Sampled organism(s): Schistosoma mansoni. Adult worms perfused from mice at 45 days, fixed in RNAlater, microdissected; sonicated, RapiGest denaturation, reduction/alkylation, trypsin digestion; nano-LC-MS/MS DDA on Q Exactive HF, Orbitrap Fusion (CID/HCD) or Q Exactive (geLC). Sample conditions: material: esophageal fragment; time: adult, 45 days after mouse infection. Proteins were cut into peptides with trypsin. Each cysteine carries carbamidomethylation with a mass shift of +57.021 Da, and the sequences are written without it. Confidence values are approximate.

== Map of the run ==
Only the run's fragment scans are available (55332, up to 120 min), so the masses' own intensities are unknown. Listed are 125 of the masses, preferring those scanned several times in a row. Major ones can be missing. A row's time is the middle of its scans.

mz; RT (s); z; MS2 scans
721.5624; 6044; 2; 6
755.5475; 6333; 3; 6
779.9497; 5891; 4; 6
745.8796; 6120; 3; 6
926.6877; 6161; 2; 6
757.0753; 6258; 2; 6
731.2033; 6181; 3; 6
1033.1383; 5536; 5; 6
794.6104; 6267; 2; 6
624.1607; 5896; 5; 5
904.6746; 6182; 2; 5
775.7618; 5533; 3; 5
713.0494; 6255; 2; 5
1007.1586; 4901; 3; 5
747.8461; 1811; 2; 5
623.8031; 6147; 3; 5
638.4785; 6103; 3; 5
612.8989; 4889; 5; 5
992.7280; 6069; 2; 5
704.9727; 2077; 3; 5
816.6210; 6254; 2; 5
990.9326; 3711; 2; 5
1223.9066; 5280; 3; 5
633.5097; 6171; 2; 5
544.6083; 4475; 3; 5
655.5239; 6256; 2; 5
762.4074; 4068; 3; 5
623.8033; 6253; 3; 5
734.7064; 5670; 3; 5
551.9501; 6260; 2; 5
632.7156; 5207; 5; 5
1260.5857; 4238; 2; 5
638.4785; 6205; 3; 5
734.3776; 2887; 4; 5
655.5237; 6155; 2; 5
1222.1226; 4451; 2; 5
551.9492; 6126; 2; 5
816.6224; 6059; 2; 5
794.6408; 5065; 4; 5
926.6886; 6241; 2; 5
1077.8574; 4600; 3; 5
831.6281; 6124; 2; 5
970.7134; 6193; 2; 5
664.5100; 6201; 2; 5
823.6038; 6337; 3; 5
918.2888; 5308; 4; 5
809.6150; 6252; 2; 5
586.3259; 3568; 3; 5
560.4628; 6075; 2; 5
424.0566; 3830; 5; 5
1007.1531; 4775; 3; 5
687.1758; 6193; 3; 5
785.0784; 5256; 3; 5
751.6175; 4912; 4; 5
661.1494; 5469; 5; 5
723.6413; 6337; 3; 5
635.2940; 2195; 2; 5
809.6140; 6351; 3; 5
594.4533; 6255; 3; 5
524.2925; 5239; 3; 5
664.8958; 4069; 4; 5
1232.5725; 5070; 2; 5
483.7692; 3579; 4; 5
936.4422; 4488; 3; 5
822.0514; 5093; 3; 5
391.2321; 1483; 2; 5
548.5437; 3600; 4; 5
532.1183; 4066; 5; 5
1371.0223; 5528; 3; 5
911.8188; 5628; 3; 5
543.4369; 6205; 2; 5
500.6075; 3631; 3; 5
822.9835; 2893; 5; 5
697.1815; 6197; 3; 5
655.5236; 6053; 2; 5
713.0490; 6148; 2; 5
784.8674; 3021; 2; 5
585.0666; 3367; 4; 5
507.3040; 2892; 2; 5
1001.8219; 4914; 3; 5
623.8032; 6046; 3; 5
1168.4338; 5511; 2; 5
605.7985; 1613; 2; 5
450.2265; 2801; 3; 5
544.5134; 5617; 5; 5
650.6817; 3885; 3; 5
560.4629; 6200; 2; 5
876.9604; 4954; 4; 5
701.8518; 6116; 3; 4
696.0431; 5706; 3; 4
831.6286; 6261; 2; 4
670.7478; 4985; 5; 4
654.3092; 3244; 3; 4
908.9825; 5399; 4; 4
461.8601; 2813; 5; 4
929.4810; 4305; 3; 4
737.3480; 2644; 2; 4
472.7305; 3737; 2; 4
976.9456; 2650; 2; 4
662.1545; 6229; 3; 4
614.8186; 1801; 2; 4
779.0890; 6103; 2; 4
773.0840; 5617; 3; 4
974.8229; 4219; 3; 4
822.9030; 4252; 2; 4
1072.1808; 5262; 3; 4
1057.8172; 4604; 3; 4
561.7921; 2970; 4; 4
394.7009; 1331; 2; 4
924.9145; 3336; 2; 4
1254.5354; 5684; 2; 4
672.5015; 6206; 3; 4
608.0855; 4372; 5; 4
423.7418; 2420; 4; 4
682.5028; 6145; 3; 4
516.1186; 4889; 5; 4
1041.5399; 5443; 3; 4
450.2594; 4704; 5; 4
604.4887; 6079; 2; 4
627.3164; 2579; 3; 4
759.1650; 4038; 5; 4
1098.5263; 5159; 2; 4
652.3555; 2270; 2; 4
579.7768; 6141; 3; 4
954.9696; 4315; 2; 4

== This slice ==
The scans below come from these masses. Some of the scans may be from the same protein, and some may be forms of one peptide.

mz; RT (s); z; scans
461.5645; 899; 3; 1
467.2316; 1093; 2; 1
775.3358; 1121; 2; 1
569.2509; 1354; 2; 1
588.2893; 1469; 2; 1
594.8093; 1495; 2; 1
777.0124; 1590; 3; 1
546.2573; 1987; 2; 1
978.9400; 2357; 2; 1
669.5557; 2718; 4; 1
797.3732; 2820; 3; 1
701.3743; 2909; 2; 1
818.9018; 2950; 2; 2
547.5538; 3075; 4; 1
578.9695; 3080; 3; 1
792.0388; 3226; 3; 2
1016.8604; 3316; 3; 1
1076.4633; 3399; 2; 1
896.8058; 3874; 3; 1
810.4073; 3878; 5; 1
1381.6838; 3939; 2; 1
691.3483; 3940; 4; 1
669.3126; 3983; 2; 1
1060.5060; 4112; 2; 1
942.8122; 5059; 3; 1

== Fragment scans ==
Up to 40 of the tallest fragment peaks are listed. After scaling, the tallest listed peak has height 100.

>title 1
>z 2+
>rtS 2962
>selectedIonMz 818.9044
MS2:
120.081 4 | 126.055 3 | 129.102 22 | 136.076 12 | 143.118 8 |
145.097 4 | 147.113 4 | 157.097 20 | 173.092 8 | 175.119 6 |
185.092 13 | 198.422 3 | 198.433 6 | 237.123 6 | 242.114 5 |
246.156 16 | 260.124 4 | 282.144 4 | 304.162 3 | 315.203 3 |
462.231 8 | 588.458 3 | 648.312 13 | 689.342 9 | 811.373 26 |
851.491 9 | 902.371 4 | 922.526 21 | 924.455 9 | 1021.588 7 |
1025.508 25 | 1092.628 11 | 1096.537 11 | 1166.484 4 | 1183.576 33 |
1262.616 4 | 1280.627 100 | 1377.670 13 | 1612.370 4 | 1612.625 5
Ions assigned: 175.119 is y1+ +R | 246.156 is y2+ +A | 462.231 is y4+ +SE | 648.312 is y5+ +W | 811.373 is y6+ +Y | 924.455 is y7+ +L | 1025.508 is y8+ +T | 1096.537 is y9+ +A | 1183.576 is y10+ +S | 1280.627 is y11+ +P | 1377.670 is y12+ +P | 689.342 is y12++ | 173.092 is b2+ +TA | 260.124 is b3+ +S | 1262.616 is b12+ | 242.114 is b3-H2O+ | 145.097 is a2+ | 157.097 is internal-SP-CO | 185.092 is internal-SP | 282.144 is internal-SPP | 136.076 is immonium Y
Top candidate: TASPPSATLYWSEAR, 99%
From: Actin binding LIM protein family member 2-related (A0A3Q0KBE1)

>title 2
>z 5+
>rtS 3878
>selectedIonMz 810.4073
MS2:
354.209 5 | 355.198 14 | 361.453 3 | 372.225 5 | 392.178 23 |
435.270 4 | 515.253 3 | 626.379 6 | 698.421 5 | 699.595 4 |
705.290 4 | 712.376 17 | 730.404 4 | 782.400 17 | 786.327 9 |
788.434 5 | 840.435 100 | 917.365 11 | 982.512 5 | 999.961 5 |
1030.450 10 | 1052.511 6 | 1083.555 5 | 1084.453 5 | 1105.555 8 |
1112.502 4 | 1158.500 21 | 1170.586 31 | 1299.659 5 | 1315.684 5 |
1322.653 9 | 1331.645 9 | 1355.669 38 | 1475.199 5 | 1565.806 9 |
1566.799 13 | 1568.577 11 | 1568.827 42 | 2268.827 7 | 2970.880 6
Ions assigned: 372.225 is y3+ +QPK | 782.400 is y6+ +CHI | 982.512 is y8+ +SI | 1083.555 is y9+ +T | 1170.586 is y10+ +S | 1355.669 is y12+ +GQ | 1565.806 is y14+ +PL | 435.270 is b4+ | 712.376 is b6+ +NY | 840.435 is b7+ +Q | 1052.511 is b9+ +PD | 355.198 is y3-NH3+ | 1566.799 is y14+ isotope
Top candidate: AILHNYQPDKDDNTMLQIIATSPLGQSTSICHIQPK, 90%
From: Nesprin-1 (A0A5K4FED1)

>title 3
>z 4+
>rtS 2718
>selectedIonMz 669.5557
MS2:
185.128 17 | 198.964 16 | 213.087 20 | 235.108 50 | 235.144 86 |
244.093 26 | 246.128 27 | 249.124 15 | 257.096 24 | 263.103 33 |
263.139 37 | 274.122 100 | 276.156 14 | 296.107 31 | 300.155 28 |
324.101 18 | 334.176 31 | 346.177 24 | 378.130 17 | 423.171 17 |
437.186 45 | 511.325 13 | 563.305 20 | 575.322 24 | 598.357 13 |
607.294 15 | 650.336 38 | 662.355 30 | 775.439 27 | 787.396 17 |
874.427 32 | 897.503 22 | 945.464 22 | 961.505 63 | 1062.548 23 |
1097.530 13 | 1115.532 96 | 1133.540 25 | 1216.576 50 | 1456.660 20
Ions assigned: -
Top candidate: no reliable match
Some peaks fit a peptide that may have been co-isolated: GAFTGEISPAM(+15.99)IK [z=2] - 575.322 is y5+ | 662.355 is y6+ | 775.439 is y7+ | 961.505 is y9+ | 1062.548 is y10+

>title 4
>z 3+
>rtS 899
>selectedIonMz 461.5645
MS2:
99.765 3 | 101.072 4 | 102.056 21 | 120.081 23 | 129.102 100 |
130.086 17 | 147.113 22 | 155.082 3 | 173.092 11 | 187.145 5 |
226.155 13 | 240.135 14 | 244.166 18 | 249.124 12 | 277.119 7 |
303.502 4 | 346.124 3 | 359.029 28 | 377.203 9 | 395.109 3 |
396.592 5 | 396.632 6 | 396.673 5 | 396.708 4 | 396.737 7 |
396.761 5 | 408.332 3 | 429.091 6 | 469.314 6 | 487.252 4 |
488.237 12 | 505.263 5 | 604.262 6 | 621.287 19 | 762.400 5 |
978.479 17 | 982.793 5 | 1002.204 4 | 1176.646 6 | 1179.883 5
Ions assigned: 147.113 is y1+ +K | 377.203 is y3+ +TE | 505.263 is y4+ +Q | 762.400 is y6+ +EK | 978.479 is y8+ +TD | 621.287 is b5+ | 129.102 is y1-H2O+ | 130.086 is y1-NH3+ | 487.252 is y4-H2O+ | 488.237 is y4-NH3+ | 604.262 is b5-NH3+ | 346.124 is internal-ETD | 101.072 is immonium Q | 102.056 is immonium E | 120.081 is immonium F
Top candidate: KFETDEKQTEK, 99%
From: Nesprin-1 (A0A5K4FED1)

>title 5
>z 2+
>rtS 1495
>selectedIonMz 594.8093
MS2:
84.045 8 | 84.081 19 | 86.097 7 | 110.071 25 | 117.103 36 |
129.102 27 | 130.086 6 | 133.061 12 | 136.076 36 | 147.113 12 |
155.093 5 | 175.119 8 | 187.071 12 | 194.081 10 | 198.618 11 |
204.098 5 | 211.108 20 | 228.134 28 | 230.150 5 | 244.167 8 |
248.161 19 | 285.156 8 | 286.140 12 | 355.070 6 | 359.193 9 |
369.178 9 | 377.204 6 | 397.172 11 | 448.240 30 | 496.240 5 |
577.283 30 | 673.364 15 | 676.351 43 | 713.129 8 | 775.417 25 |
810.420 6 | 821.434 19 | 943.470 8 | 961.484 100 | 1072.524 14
Ions assigned: 147.113 is y1+ +K | 248.161 is y2+ +T | 377.204 is y3+ +E | 448.240 is y4+ +A | 577.283 is y5+ +E | 676.351 is y6+ +V | 775.417 is y7+ +V | 961.484 is y9+ +GE | 228.134 is b2+ +VQ | 285.156 is b3+ +G | 129.102 is y1-H2O+ | 130.086 is y1-NH3+ | 230.150 is y2-H2O+ | 359.193 is y3-H2O+ | 943.470 is y9-H2O+ | 1072.524 is y10-NH3+ | 211.108 is b2-NH3+ | 397.172 is b4-NH3+ | 496.240 is b5-NH3+ | 187.071 is internal-GE | 286.140 is internal-GEV | 84.045 is immonium E-H2O | 84.081 is immonium K-NH3
Top candidate: VQGEVVEAETK, 99%
From: Nesprin-1 (A0A5K4FED1)

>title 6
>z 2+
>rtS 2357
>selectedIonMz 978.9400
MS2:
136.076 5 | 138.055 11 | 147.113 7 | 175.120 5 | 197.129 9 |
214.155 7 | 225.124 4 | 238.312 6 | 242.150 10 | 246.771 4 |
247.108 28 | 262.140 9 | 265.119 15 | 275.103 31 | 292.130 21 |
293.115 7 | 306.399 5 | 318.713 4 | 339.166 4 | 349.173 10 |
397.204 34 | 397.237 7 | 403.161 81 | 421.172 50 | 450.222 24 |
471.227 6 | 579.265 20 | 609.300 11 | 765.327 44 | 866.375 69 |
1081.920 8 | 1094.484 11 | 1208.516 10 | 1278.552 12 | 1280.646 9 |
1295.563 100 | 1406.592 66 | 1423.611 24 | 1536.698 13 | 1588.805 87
Ions assigned: 147.113 is y1+ +K | 262.140 is y2+ +D | 349.173 is y3+ +S | 450.222 is y4+ +T | 579.265 is y5+ +E | 765.327 is y7+ +GE | 866.375 is y8+ +T | 1094.484 is y10+ +DI | 1208.516 is y11+ +N | 1295.563 is y12+ +S | 1423.611 is y13+ +Q | 1536.698 is y14+ +I | 293.115 is b2+ +EY | 421.172 is b3+ +Q | 1278.552 is y12-NH3+ | 1406.592 is y13-NH3+ | 275.103 is b2-H2O+ | 403.161 is b3-H2O+ | 265.119 is a2+ | 214.155 is internal-QI-CO | 242.150 is internal-QI | 292.130 is internal-YQ | 136.076 is immonium Y
Top candidate: EYQIQSNDITGEETSDK, 99%
From: Nesprin-1 (A0A5K4FED1)

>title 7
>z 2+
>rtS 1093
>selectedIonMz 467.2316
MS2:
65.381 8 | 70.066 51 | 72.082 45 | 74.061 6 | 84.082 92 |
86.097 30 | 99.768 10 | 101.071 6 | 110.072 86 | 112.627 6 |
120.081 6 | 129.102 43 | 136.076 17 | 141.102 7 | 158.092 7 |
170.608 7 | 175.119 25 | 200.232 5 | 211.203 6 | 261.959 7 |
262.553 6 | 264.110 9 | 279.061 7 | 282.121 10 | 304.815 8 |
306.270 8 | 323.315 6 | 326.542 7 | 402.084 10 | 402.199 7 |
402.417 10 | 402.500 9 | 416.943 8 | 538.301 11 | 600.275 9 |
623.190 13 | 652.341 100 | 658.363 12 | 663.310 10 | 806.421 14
Ions assigned: 175.119 is y1+ +R | 538.301 is y4+ +LSY | 652.341 is y5+ +N | 282.121 is b3+ +SGH | 158.092 is y1-NH3+ | 264.110 is b3-H2O+ | 86.097 is immonium L/I | 110.072 is immonium H | 136.076 is immonium Y
Top candidate: SGHNLSYR, 55% or another sequence or form, 45%
From: Actin binding LIM protein family member 2-related (A0A3Q0KBE1), if the peptide is right

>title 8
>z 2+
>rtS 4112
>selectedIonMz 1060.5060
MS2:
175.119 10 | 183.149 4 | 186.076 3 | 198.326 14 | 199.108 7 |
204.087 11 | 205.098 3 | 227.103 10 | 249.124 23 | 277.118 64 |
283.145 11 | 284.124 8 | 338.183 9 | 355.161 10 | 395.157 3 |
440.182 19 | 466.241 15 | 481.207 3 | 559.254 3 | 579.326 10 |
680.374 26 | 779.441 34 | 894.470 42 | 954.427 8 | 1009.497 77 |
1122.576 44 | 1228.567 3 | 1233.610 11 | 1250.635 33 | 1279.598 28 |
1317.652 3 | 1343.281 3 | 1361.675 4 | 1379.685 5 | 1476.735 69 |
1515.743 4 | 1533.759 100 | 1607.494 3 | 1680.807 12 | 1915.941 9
Ions assigned: 175.119 is y1+ +R | 338.183 is y2+ +Y | 466.241 is y3+ +Q | 579.326 is y4+ +L | 680.374 is y5+ +T | 779.441 is y6+ +V | 894.470 is y7+ +D | 1009.497 is y8+ +D | 1122.576 is y9+ +I | 1250.635 is y10+ +Q | 1379.685 is y11+ +E | 1476.735 is y12+ +P | 1533.759 is y13+ +G | 277.118 is b2+ +FE | 440.182 is b3+ +Y | 1233.610 is y10-NH3+ | 1361.675 is y11-H2O+ | 1515.743 is y13-H2O+ | 249.124 is a2+ | 199.108 is internal-PE-CO | 205.098 is internal-FG | 227.103 is internal-PE | 284.124 is internal-GPE | 355.161 is internal-PEQ
Top candidate: FEYFGPEQIDDVTLQYR, 99%
From: Nesprin-1 (A0A5K4FED1)

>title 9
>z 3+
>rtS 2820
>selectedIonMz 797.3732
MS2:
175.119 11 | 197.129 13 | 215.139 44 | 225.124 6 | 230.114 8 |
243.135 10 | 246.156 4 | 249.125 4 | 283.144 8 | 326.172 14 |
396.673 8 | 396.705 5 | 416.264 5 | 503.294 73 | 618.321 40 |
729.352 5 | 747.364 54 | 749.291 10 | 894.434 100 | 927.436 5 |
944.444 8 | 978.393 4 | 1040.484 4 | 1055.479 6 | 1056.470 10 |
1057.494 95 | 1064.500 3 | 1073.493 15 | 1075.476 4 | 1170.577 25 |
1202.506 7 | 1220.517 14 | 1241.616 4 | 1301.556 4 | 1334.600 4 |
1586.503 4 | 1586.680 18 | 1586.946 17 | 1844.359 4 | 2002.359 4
Ions assigned: 175.119 is y1+ +R | 246.156 is y2+ +A | 416.264 is y4+ +GI | 503.294 is y5+ +S | 618.321 is y6+ +D | 747.364 is y7+ +E | 894.434 is y8+ +F | 1057.494 is y9+ +Y | 1170.577 is y10+ +I | 243.135 is b2+ +EL | 944.444 is b8+ | 1073.493 is b9+ +E | 1220.517 is b10+ +M(+15.99) | 729.352 is y7-H2O+ | 225.124 is b2-H2O+ | 326.172 is b3-H2O+ | 1055.479 is b9-H2O+ | 1056.470 is b9-NH3+ | 1202.506 is b10-H2O+ | 215.139 is a2+ | 230.114 is internal-TQ
Top candidate: ELTQSDRNEM(+15.99)IYFEDSGIAR, 99%
From: Nesprin-1 (A0A5K4FED1)

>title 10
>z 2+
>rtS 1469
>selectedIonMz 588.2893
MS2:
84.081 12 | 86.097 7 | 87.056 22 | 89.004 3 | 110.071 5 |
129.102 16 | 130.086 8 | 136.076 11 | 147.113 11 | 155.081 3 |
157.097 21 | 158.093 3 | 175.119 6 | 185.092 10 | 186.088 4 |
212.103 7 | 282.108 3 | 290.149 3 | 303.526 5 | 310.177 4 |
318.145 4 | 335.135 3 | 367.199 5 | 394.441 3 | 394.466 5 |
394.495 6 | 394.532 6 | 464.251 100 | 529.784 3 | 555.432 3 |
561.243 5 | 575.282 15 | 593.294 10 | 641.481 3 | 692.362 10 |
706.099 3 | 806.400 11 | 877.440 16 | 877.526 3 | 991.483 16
Ions assigned: 147.113 is y1+ +K | 310.177 is y2+ +Y | 367.199 is y3+ +G | 464.251 is y4+ +P | 593.294 is y5+ +E | 692.362 is y6+ +V | 806.400 is y7+ +N | 877.440 is y8+ +A | 991.483 is y9+ +N | 185.092 is b2+ +SP | 129.102 is y1-H2O+ | 130.086 is y1-NH3+ | 575.282 is y5-H2O+ | 282.108 is b3-NH3+ | 157.097 is a2+ | 155.081 is internal-PG | 158.093 is internal-NA-CO | 186.088 is internal-NA | 212.103 is internal-PN | 318.145 is internal-PGY | 84.081 is immonium K-NH3 | 87.056 is immonium N | 136.076 is immonium Y
Top candidate: SPNANVEPGYK, 99%
From: Actin binding LIM protein family member 2-related (A0A3Q0KBE1)

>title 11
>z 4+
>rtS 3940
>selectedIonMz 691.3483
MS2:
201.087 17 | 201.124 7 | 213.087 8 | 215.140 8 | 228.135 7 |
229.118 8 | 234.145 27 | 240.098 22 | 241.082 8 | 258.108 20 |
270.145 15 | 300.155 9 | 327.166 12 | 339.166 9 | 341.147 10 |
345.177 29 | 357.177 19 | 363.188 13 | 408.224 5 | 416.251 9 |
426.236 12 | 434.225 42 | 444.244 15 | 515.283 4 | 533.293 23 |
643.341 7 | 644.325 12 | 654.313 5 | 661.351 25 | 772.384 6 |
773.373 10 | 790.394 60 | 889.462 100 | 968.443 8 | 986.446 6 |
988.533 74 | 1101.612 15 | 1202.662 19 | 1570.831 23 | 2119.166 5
Ions assigned: 234.145 is y2+ +SK | 363.188 is y3+ +E | 434.225 is y4+ +A | 533.293 is y5+ +V | 661.351 is y6+ +Q | 790.394 is y7+ +E | 889.462 is y8+ +V | 988.533 is y9+ +V | 1101.612 is y10+ +L | 1202.662 is y11+ +T | 345.177 is b4+ | 444.244 is b5+ +V | 515.283 is b6+ +A | 644.325 is b7+ +E | 773.373 is b8+ +E | 643.341 is y6-H2O+ | 772.384 is y7-H2O+ | 270.145 is b3-H2O+ | 327.166 is b4-H2O+ | 426.236 is b5-H2O+ | 986.446 is b11-H2O+ | 416.251 is a5+ | 201.087 is internal-AE | 201.124 is internal-TV | 215.140 is internal-TL | 228.135 is internal-QV | 229.118 is internal-VE | 240.098 is internal-EQ-H2O | 258.108 is internal-EQ | 300.155 is internal-VAE | 339.166 is internal-VEQ-H2O | 357.177 is internal-VEQ
Top candidate: STVGVAEESGSVAEQETLVVEQVAESK, 99%
From: Nesprin-1 (A0A5K4FED1)

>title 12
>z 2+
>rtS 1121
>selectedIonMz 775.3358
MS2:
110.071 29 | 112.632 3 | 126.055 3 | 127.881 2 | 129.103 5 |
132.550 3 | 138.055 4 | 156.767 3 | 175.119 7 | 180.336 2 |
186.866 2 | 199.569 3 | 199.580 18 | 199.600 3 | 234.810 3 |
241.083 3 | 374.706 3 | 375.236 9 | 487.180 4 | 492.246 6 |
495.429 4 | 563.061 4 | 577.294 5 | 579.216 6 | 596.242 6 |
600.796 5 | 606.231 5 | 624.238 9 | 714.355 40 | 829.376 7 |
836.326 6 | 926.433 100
Ions assigned: 175.119 is y1+ +R | 375.236 is y3+ +SI | 577.294 is y5+ +SD | 714.355 is y6+ +H | 829.376 is y7+ +D | 926.433 is y8+ +P | 487.180 is b4+ | 624.238 is b5+ +H | 836.326 is b7+ +PD | 241.083 is b2-H2O+ | 606.231 is b5-H2O+ | 579.216 is b10-H2O++ | 596.242 is a5+ | 110.071 is immonium H
Top candidate: (+42.01)-TDNNHPDHSDSIR, 99%
From: UBX domain-containing protein (A0A5K4F2V0)

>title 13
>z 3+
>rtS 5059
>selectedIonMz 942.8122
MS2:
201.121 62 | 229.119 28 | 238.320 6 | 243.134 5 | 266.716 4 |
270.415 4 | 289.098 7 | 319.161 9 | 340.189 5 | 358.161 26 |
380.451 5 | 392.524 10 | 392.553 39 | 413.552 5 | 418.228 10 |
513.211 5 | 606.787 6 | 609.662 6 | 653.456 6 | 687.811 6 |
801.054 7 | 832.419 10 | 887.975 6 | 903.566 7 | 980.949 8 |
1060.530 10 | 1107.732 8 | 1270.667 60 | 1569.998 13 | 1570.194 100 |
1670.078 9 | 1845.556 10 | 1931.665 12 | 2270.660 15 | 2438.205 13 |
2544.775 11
Ions assigned: 319.161 is y3+ +DGK | 418.228 is y4+ +V | 832.419 is y7+ +VWE | 1060.530 is y9+ +EV | 1270.667 is y11+ +PI | 229.119 is b2+ +DL | 358.161 is b3+ +E | 201.121 is a2+ | 340.189 is internal-PIE
Top candidate: DLELECQIQADLKPIEVVWEVDGK, 90%
From: Nesprin-1 (A0A5K4FED1)

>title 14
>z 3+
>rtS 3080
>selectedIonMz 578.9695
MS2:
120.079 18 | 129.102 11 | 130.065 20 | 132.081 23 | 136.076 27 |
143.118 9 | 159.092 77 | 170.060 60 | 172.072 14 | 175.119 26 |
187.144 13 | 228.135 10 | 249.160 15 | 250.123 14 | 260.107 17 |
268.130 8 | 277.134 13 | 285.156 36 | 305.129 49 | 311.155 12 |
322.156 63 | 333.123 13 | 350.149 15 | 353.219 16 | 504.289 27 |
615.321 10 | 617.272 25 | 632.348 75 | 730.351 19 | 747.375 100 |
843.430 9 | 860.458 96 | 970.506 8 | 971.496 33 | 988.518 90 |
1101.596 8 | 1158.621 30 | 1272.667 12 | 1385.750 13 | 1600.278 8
Ions assigned: 175.119 is y1+ +R | 504.289 is y4+ +SNK | 632.348 is y5+ +Q | 860.458 is y7+ +LD | 1101.596 is y9+ +LQ | 1158.621 is y10+ +G | 1272.667 is y11+ +N | 1385.750 is y12+ +L | 350.149 is b2+ +WY | 747.375 is b6+ | 988.518 is b8+ +QL | 615.321 is y5-NH3+ | 843.430 is y7-NH3+ | 617.272 is b5-NH3+ | 730.351 is b6-NH3+ | 970.506 is b8-H2O+ | 971.496 is b8-NH3+ | 322.156 is a2+ | 172.072 is internal-NG | 228.135 is internal-LN | 285.156 is internal-LNG | 136.076 is immonium Y | 159.092 is immonium W
Top candidate: WYLNGLQLDQSNKR, 99%
From: Nesprin-1 (A0A5K4FED1)

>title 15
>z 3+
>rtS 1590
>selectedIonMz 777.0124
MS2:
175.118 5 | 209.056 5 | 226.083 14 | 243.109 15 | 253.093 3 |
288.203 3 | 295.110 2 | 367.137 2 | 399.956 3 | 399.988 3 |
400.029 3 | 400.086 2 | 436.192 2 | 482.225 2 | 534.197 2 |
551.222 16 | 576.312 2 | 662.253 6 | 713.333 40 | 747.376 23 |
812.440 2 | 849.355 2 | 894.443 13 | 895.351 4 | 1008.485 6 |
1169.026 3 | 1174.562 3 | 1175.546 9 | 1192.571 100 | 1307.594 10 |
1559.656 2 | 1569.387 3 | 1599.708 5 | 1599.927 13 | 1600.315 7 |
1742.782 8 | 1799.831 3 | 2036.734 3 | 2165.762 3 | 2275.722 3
Ions assigned: 175.118 is y1+ +R | 576.312 is y5+ | 747.376 is y7+ +GN | 894.443 is y8+ +F | 1008.485 is y9+ +N | 1192.571 is y11+ +PS | 1307.594 is y12+ +D | 1742.782 is y16+ | 243.109 is b2+ +NQ | 1174.562 is y11-H2O+ | 1175.546 is y11-NH3+ | 226.083 is b2-NH3+ | 253.093 is internal-HD | 367.137 is internal-NHD | 436.192 is internal-PSNH | 551.222 is internal-PSNHD
Top candidate: NQSEQPSNHDPSNFGNNSVTR, 90%
From: Zinc finger Ran-binding domain-containing protein 2 (G4M1D1)

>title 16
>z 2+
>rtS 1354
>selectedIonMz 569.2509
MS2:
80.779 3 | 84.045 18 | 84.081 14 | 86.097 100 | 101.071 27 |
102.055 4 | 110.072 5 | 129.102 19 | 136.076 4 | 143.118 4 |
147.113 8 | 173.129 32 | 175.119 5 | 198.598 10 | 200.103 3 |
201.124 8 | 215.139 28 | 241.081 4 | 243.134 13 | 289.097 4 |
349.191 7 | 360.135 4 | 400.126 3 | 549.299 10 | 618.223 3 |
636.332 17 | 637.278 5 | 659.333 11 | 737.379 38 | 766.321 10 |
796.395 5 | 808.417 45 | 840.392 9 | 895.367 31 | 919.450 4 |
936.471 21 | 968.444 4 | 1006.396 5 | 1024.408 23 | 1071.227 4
Ions assigned: 147.113 is y1+ +K | 349.191 is y3+ +AM | 637.278 is y5+ +CQ | 766.321 is y6+ +E | 895.367 is y7+ +E | 1024.408 is y8+ +E | 243.134 is b2+ +IE | 129.102 is y1-H2O+ | 1006.396 is y8-H2O+ | 215.139 is a2+ | 200.103 is internal-QA | 289.097 is internal-CQ | 360.135 is internal-CQA | 84.045 is immonium E-H2O | 84.081 is immonium K-NH3 | 86.097 is immonium L/I | 101.071 is immonium Q | 102.055 is immonium E
Top candidate: IEEECQAMK, 99%
From: Nesprin-1 (A0A5K4FED1)

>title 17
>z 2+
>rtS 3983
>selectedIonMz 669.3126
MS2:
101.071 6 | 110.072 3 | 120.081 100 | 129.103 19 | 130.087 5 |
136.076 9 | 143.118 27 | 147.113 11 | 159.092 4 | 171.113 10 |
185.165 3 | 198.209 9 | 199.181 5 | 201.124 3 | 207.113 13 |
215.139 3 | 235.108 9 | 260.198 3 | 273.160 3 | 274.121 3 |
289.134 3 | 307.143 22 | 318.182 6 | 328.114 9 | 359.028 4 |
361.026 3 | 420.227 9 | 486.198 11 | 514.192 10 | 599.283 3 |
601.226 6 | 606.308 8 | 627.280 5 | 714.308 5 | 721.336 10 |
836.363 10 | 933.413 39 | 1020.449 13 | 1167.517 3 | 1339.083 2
Ions assigned: 147.113 is y1+ +K | 307.143 is y2+ +C | 420.227 is y3+ +I | 606.308 is y4+ +W | 721.336 is y5+ +D | 836.363 is y6+ +D | 933.413 is y7+ +P | 1020.449 is y8+ +S | 1167.517 is y9+ +F | 171.113 is b2+ +GL | 318.182 is b3+ +F | 129.103 is y1-H2O+ | 130.087 is y1-NH3+ | 289.134 is y2-H2O+ | 599.283 is b6-H2O+ | 714.308 is b7-H2O+ | 143.118 is a2+ | 207.113 is internal-FS-CO | 235.108 is internal-FS | 274.121 is internal-IC | 328.114 is internal-PDD | 514.192 is internal-PDDW | 627.280 is internal-PDDWI | 120.081 is immonium F | 159.092 is immonium W
Top candidate: GLFSPDDWICK, 99%
From: Zinc finger Ran-binding domain-containing protein 2 (G4M1D1)

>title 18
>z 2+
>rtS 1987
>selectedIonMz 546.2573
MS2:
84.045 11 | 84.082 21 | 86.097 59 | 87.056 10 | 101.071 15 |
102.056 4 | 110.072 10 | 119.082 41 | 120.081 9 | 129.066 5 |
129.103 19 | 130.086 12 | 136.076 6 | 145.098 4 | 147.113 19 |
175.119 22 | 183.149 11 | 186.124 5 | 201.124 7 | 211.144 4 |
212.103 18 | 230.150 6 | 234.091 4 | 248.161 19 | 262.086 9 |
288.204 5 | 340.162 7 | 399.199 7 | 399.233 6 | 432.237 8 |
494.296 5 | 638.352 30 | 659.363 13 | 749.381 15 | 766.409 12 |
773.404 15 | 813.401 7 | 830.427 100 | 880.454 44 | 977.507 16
Ions assigned: 175.119 is y1+ +R | 432.237 is y3+ +WA | 659.363 is y5+ +IN | 773.404 is y6+ +N | 830.427 is y7+ +G | 262.086 is b2+ +TC | 813.401 is y7-NH3+ | 234.091 is a2+ | 399.199 is internal-GNIN | 86.097 is immonium L/I | 87.056 is immonium N
Top candidate: TCGNINWAR, 99%
From: Zinc finger Ran-binding domain-containing protein 2 (G4M1D1)

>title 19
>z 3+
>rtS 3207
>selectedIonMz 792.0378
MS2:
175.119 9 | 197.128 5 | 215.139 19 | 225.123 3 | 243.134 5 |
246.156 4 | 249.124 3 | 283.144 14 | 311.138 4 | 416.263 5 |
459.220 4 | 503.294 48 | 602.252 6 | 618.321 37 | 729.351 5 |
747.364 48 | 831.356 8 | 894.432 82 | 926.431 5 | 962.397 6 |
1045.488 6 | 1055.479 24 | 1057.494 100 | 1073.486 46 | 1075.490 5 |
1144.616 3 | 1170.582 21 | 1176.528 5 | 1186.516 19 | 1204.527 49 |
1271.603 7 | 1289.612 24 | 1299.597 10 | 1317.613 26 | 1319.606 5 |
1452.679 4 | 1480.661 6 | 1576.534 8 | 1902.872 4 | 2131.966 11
Compared with scan 9, this peptide measures about 16.01 Da lighter. Recurring here: scan 9's y2+, y4+, y5+, y6+, y7+, y8+, y9+ and y10+. Moved by the same mass: that scan's b10+ to 1204.527.
Ions assigned: 175.119 is y1+ +R | 246.156 is y2+ +A | 416.263 is y4+ +GI | 503.294 is y5+ +S | 618.321 is y6+ +D | 747.364 is y7+ +E | 894.432 is y8+ +F | 1057.494 is y9+ +Y | 1170.582 is y10+ +I | 1902.872 is y16+ | 2131.966 is y18+ +TQ | 243.134 is b2+ +EL | 1073.486 is b9+ | 1204.527 is b10+ +M | 1317.613 is b11+ +I | 729.351 is y7-H2O+ | 225.123 is b2-H2O+ | 926.431 is b8-H2O+ | 1055.479 is b9-H2O+ | 1186.516 is b10-H2O+ | 1299.597 is b11-H2O+ | 215.139 is a2+ | 1045.488 is a9+ | 1176.528 is a10+ | 1289.612 is a11+ | 283.144 is internal-YF-CO | 311.138 is internal-YF
Top candidate: ELTQSDRNEMIYFEDSGIAR, 99%
From: Nesprin-1 (A0A5K4FED1)

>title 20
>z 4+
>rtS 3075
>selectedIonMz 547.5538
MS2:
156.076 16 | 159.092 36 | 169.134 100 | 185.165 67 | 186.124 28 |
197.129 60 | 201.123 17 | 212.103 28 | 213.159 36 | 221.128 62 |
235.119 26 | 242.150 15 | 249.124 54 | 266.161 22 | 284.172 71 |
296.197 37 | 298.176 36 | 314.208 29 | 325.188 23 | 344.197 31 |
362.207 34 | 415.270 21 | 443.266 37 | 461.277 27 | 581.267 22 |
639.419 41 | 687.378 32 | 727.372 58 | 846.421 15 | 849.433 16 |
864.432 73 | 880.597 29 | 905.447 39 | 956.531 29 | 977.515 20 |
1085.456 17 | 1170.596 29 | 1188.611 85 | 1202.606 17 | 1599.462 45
Ions assigned: 284.172 is y2+ +HK | 727.372 is y6+ | 864.432 is y7+ +H | 977.515 is y8+ +I | 1188.611 is y10+ +PN | 213.159 is b2+ +VL | 314.208 is b3+ +T | 461.277 is b4+ +F | 266.161 is y2-H2O+ | 846.421 is y7-H2O+ | 1170.596 is y10-H2O+ | 296.197 is b3-H2O+ | 443.266 is b4-H2O+ | 185.165 is a2+ | 298.176 is internal-PVT | 325.188 is internal-QPV | 344.197 is internal-LTF-H2O | 362.207 is internal-LTF
Top candidate: VLTFLQPVTPNIHTVQDHK, 90%
From: Nesprin-1 (A0A5K4FED1)

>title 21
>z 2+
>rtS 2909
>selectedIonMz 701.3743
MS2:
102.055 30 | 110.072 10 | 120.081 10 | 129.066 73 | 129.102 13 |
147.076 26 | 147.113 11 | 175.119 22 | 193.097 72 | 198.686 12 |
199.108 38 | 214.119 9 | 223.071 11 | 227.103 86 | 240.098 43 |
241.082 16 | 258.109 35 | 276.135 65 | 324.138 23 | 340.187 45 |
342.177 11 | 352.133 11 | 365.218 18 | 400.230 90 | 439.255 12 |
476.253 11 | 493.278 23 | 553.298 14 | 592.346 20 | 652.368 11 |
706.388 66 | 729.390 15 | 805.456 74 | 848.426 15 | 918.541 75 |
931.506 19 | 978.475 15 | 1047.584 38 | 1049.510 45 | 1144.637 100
Ions assigned: 147.113 is y1+ +K | 365.218 is y3+ +FA | 493.278 is y4+ +Q | 592.346 is y5+ +V | 706.388 is y6+ +N | 805.456 is y7+ +V | 918.541 is y8+ +I | 1047.584 is y9+ +E | 1144.637 is y10+ +P | 258.109 is b2+ +EQ | 129.102 is y1-H2O+ | 476.253 is y4-NH3+ | 240.098 is b2-H2O+ | 241.082 is b2-NH3+ | 102.055 is a1+ | 199.108 is internal-PE-CO | 214.119 is internal-VN | 227.103 is internal-PE | 276.135 is internal-QF | 340.187 is internal-PEI | 342.177 is internal-NVQ | 439.255 is internal-PEIV | 553.298 is internal-PEIVN | 652.368 is internal-PEIVNV | 120.081 is immonium F
Top candidate: EQPEIVNVQFAK, 99%
From: Nesprin-1 (A0A5K4FED1)

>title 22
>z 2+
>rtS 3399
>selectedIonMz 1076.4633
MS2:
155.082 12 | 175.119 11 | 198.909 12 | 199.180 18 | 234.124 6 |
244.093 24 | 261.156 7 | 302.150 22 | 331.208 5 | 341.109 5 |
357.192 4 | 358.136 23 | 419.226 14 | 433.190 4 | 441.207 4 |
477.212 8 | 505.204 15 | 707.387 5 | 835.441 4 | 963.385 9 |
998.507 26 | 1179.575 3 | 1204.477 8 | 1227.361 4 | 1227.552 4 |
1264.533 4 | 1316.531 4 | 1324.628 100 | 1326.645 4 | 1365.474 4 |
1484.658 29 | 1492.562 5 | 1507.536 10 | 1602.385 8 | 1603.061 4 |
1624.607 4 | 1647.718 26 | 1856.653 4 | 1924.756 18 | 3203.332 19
Ions assigned: 175.119 is y1+ +R | 331.208 is y3+ +GV | 707.387 is y6+ +TQF | 835.441 is y7+ +Q | 998.507 is y8+ +Y | 1324.628 is y11+ +PND | 1484.658 is y12+ +C | 1647.718 is y13+ +Y | 244.093 is b2+ +DQ | 358.136 is b3+ +N | 505.204 is b4+ +F | 341.109 is b3-NH3+ | 477.212 is a4+
Top candidate: DQNFYCPNDYQTQFGVR, 99%
From: Actin binding LIM protein family member 2-related (A0A3Q0KBE1)

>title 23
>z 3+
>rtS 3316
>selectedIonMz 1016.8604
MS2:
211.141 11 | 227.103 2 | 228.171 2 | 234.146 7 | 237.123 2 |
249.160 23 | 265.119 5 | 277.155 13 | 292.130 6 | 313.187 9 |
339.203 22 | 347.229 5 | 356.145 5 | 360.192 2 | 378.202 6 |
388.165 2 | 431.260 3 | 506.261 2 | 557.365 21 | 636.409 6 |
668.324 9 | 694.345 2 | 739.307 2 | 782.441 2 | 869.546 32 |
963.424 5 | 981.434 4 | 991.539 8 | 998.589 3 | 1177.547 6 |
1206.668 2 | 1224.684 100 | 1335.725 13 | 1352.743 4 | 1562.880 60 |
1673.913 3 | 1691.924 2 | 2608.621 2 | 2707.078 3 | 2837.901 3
Ions assigned: 234.146 is y2+ +SK | 347.229 is y3+ +I | 557.365 is y5+ +PI | 869.546 is y8+ +PSK | 998.589 is y9+ +E | 1224.684 is y11+ +PE | 1352.743 is y12+ +Q | 1562.880 is y14+ +PI | 277.155 is b2+ +IY | 378.202 is b3+ +T | 739.307 is b6+ +SCN | 981.434 is b8+ +LE | 1206.668 is y11-H2O+ | 1335.725 is y12-NH3+ | 1673.913 is y15-NH3+ | 360.192 is b3-H2O+ | 963.424 is b8-H2O+ | 1177.547 is b10-H2O+ | 249.160 is a2+ | 227.103 is internal-PE | 237.123 is internal-YT-CO | 265.119 is internal-YT | 292.130 is internal-YQ | 313.187 is internal-PSK | 339.203 is internal-QPI | 356.145 is internal-PEE | 388.165 is internal-CNL | 506.261 is internal-LTYQ | 636.409 is internal-PSKPII | 668.324 is internal-PEEPSK | 694.345 is internal-PIQPEE
Top candidate: IYTSCNLELTYQPIQPEEPSKPIISK, 90%
From: Nesprin-1 (A0A5K4FED1)

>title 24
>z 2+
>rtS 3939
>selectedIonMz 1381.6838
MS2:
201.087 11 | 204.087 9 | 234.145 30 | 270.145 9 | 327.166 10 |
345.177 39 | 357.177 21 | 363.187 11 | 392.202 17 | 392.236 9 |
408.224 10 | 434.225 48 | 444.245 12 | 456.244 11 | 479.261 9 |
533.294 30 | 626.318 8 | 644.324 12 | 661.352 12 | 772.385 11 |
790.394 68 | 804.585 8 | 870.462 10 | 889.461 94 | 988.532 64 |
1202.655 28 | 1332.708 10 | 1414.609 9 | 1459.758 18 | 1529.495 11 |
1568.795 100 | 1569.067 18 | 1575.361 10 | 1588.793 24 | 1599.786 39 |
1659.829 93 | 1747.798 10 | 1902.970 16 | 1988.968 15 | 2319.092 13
The same neutral mass as scan 11, at another charge and at about the same time. The peaks in common include scan 11's y3+, y4+, y5+, y6+, y7+, y8+, y9+ and y11+.
Ions assigned: 234.145 is y2+ +SK | 363.187 is y3+ +E | 434.225 is y4+ +A | 533.294 is y5+ +V | 661.352 is y6+ +Q | 790.394 is y7+ +E | 889.461 is y8+ +V | 988.532 is y9+ +V | 1202.655 is y11+ +TL | 1459.758 is y13+ +QE | 1588.793 is y14+ +E | 1659.829 is y15+ +A | 1902.970 is y18+ +GSV | 345.177 is b4+ | 444.245 is b5+ +V | 644.324 is b7+ +AE | 772.385 is y7-H2O+ | 270.145 is b3-H2O+ | 327.166 is b4-H2O+ | 626.318 is b7-H2O+ | 201.087 is internal-AE | 357.177 is internal-VEQ | 456.244 is internal-VVEQ
Top candidate: STVGVAEESGSVAEQETLVVEQVAESK, 99%
From: Nesprin-1 (A0A5K4FED1)

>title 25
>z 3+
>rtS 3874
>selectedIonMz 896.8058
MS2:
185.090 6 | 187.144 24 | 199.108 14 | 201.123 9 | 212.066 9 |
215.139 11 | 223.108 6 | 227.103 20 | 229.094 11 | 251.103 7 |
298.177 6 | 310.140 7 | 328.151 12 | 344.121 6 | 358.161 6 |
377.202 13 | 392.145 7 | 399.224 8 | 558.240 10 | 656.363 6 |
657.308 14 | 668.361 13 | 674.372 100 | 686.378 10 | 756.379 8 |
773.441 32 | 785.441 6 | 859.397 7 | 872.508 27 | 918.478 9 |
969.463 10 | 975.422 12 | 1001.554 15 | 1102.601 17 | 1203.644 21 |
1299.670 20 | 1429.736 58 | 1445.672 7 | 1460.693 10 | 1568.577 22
Ions assigned: 377.202 is y3+ +TEK | 674.372 is y6+ +PTV | 773.441 is y7+ +V | 872.508 is y8+ +V | 1001.554 is y9+ +E | 1102.601 is y10+ +T | 1203.644 is y11+ +T | 1429.736 is y13+ +PE | 215.139 is b2+ +TI | 918.478 is b9+ | 656.363 is y6-H2O+ | 298.177 is b3-H2O+ | 399.224 is b4-H2O+ | 686.378 is b7-H2O+ | 785.441 is b8-H2O+ | 187.144 is a2+ | 199.108 is internal-PT | 201.123 is internal-TV | 227.103 is internal-PE | 310.140 is internal-PET-H2O | 328.151 is internal-PET | 358.161 is internal-DIE | 558.240 is internal-PETTE | 657.308 is internal-PETTEV
Top candidate: TITTSTVVDIEVPETTEVVPTVTEK, 90%
From: Nesprin-1 (A0A5K4FED1)

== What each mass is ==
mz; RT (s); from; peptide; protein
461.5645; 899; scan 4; KFETDEKQTEK; Nesprin-1 (A0A5K4FED1)
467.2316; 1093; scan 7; SGHNLSYR (uncertain); Actin binding LIM protein family member 2-related (A0A3Q0KBE1), if the peptide is right
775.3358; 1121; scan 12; (+42.01)-TDNNHPDHSDSIR; UBX domain-containing protein (A0A5K4F2V0)
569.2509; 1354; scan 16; IEEECQAMK; Nesprin-1 (A0A5K4FED1)
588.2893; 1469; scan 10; SPNANVEPGYK; Actin binding LIM protein family member 2-related (A0A3Q0KBE1)
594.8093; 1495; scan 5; VQGEVVEAETK; Nesprin-1 (A0A5K4FED1)
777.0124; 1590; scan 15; NQSEQPSNHDPSNFGNNSVTR; Zinc finger Ran-binding domain-containing protein 2 (G4M1D1)
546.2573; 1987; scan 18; TCGNINWAR; Zinc finger Ran-binding domain-containing protein 2 (G4M1D1)
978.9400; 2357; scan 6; EYQIQSNDITGEETSDK; Nesprin-1 (A0A5K4FED1)
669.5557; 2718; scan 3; unassigned; -
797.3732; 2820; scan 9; ELTQSDRNEM(+15.99)IYFEDSGIAR; Nesprin-1 (A0A5K4FED1)
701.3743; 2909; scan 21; EQPEIVNVQFAK; Nesprin-1 (A0A5K4FED1)
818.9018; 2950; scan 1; TASPPSATLYWSEAR; Actin binding LIM protein family member 2-related (A0A3Q0KBE1)
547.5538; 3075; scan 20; VLTFLQPVTPNIHTVQDHK; Nesprin-1 (A0A5K4FED1)
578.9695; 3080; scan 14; WYLNGLQLDQSNKR; Nesprin-1 (A0A5K4FED1)
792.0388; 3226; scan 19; ELTQSDRNEMIYFEDSGIAR; Nesprin-1 (A0A5K4FED1)
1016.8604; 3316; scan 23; IYTSCNLELTYQPIQPEEPSKPIISK; Nesprin-1 (A0A5K4FED1)
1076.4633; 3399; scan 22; DQNFYCPNDYQTQFGVR; Actin binding LIM protein family member 2-related (A0A3Q0KBE1)
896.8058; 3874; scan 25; TITTSTVVDIEVPETTEVVPTVTEK; Nesprin-1 (A0A5K4FED1)
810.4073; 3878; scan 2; AILHNYQPDKDDNTMLQIIATSPLGQSTSICHIQPK; Nesprin-1 (A0A5K4FED1)
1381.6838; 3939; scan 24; STVGVAEESGSVAEQETLVVEQVAESK; Nesprin-1 (A0A5K4FED1)
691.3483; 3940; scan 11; STVGVAEESGSVAEQETLVVEQVAESK; Nesprin-1 (A0A5K4FED1)
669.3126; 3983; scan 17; GLFSPDDWICK; Zinc finger Ran-binding domain-containing protein 2 (G4M1D1)
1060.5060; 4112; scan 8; FEYFGPEQIDDVTLQYR; Nesprin-1 (A0A5K4FED1)
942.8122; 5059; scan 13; DLELECQIQADLKPIEVVWEVDGK; Nesprin-1 (A0A5K4FED1)

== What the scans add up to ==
- Scans 1, 10 and 22: 3 peptides of Actin binding LIM protein family member 2-related (A0A3Q0KBE1). These scans cover residues 48-64, 494-508 and 636-646 of its 1004 residues. Scan 7 may belong here too.
- Scans 2, 4, 5, 6, 8, 9, 11, 13, 14, 16, 19, 20, 21, 23, 24 and 25: 14 peptides of Nesprin-1 (A0A5K4FED1). These scans cover residues 3939-3952, 4114-4139, 4189-4253, 4474-4561, 4579-4589, 5502-5518, 5548-5567 and 5602-5628 of its 5676 residues.
- Scans 15, 17 and 18: 3 peptides of Zinc finger Ran-binding domain-containing protein 2 (G4M1D1). These scans cover residues 56-75 and 132-152 of its 287 residues.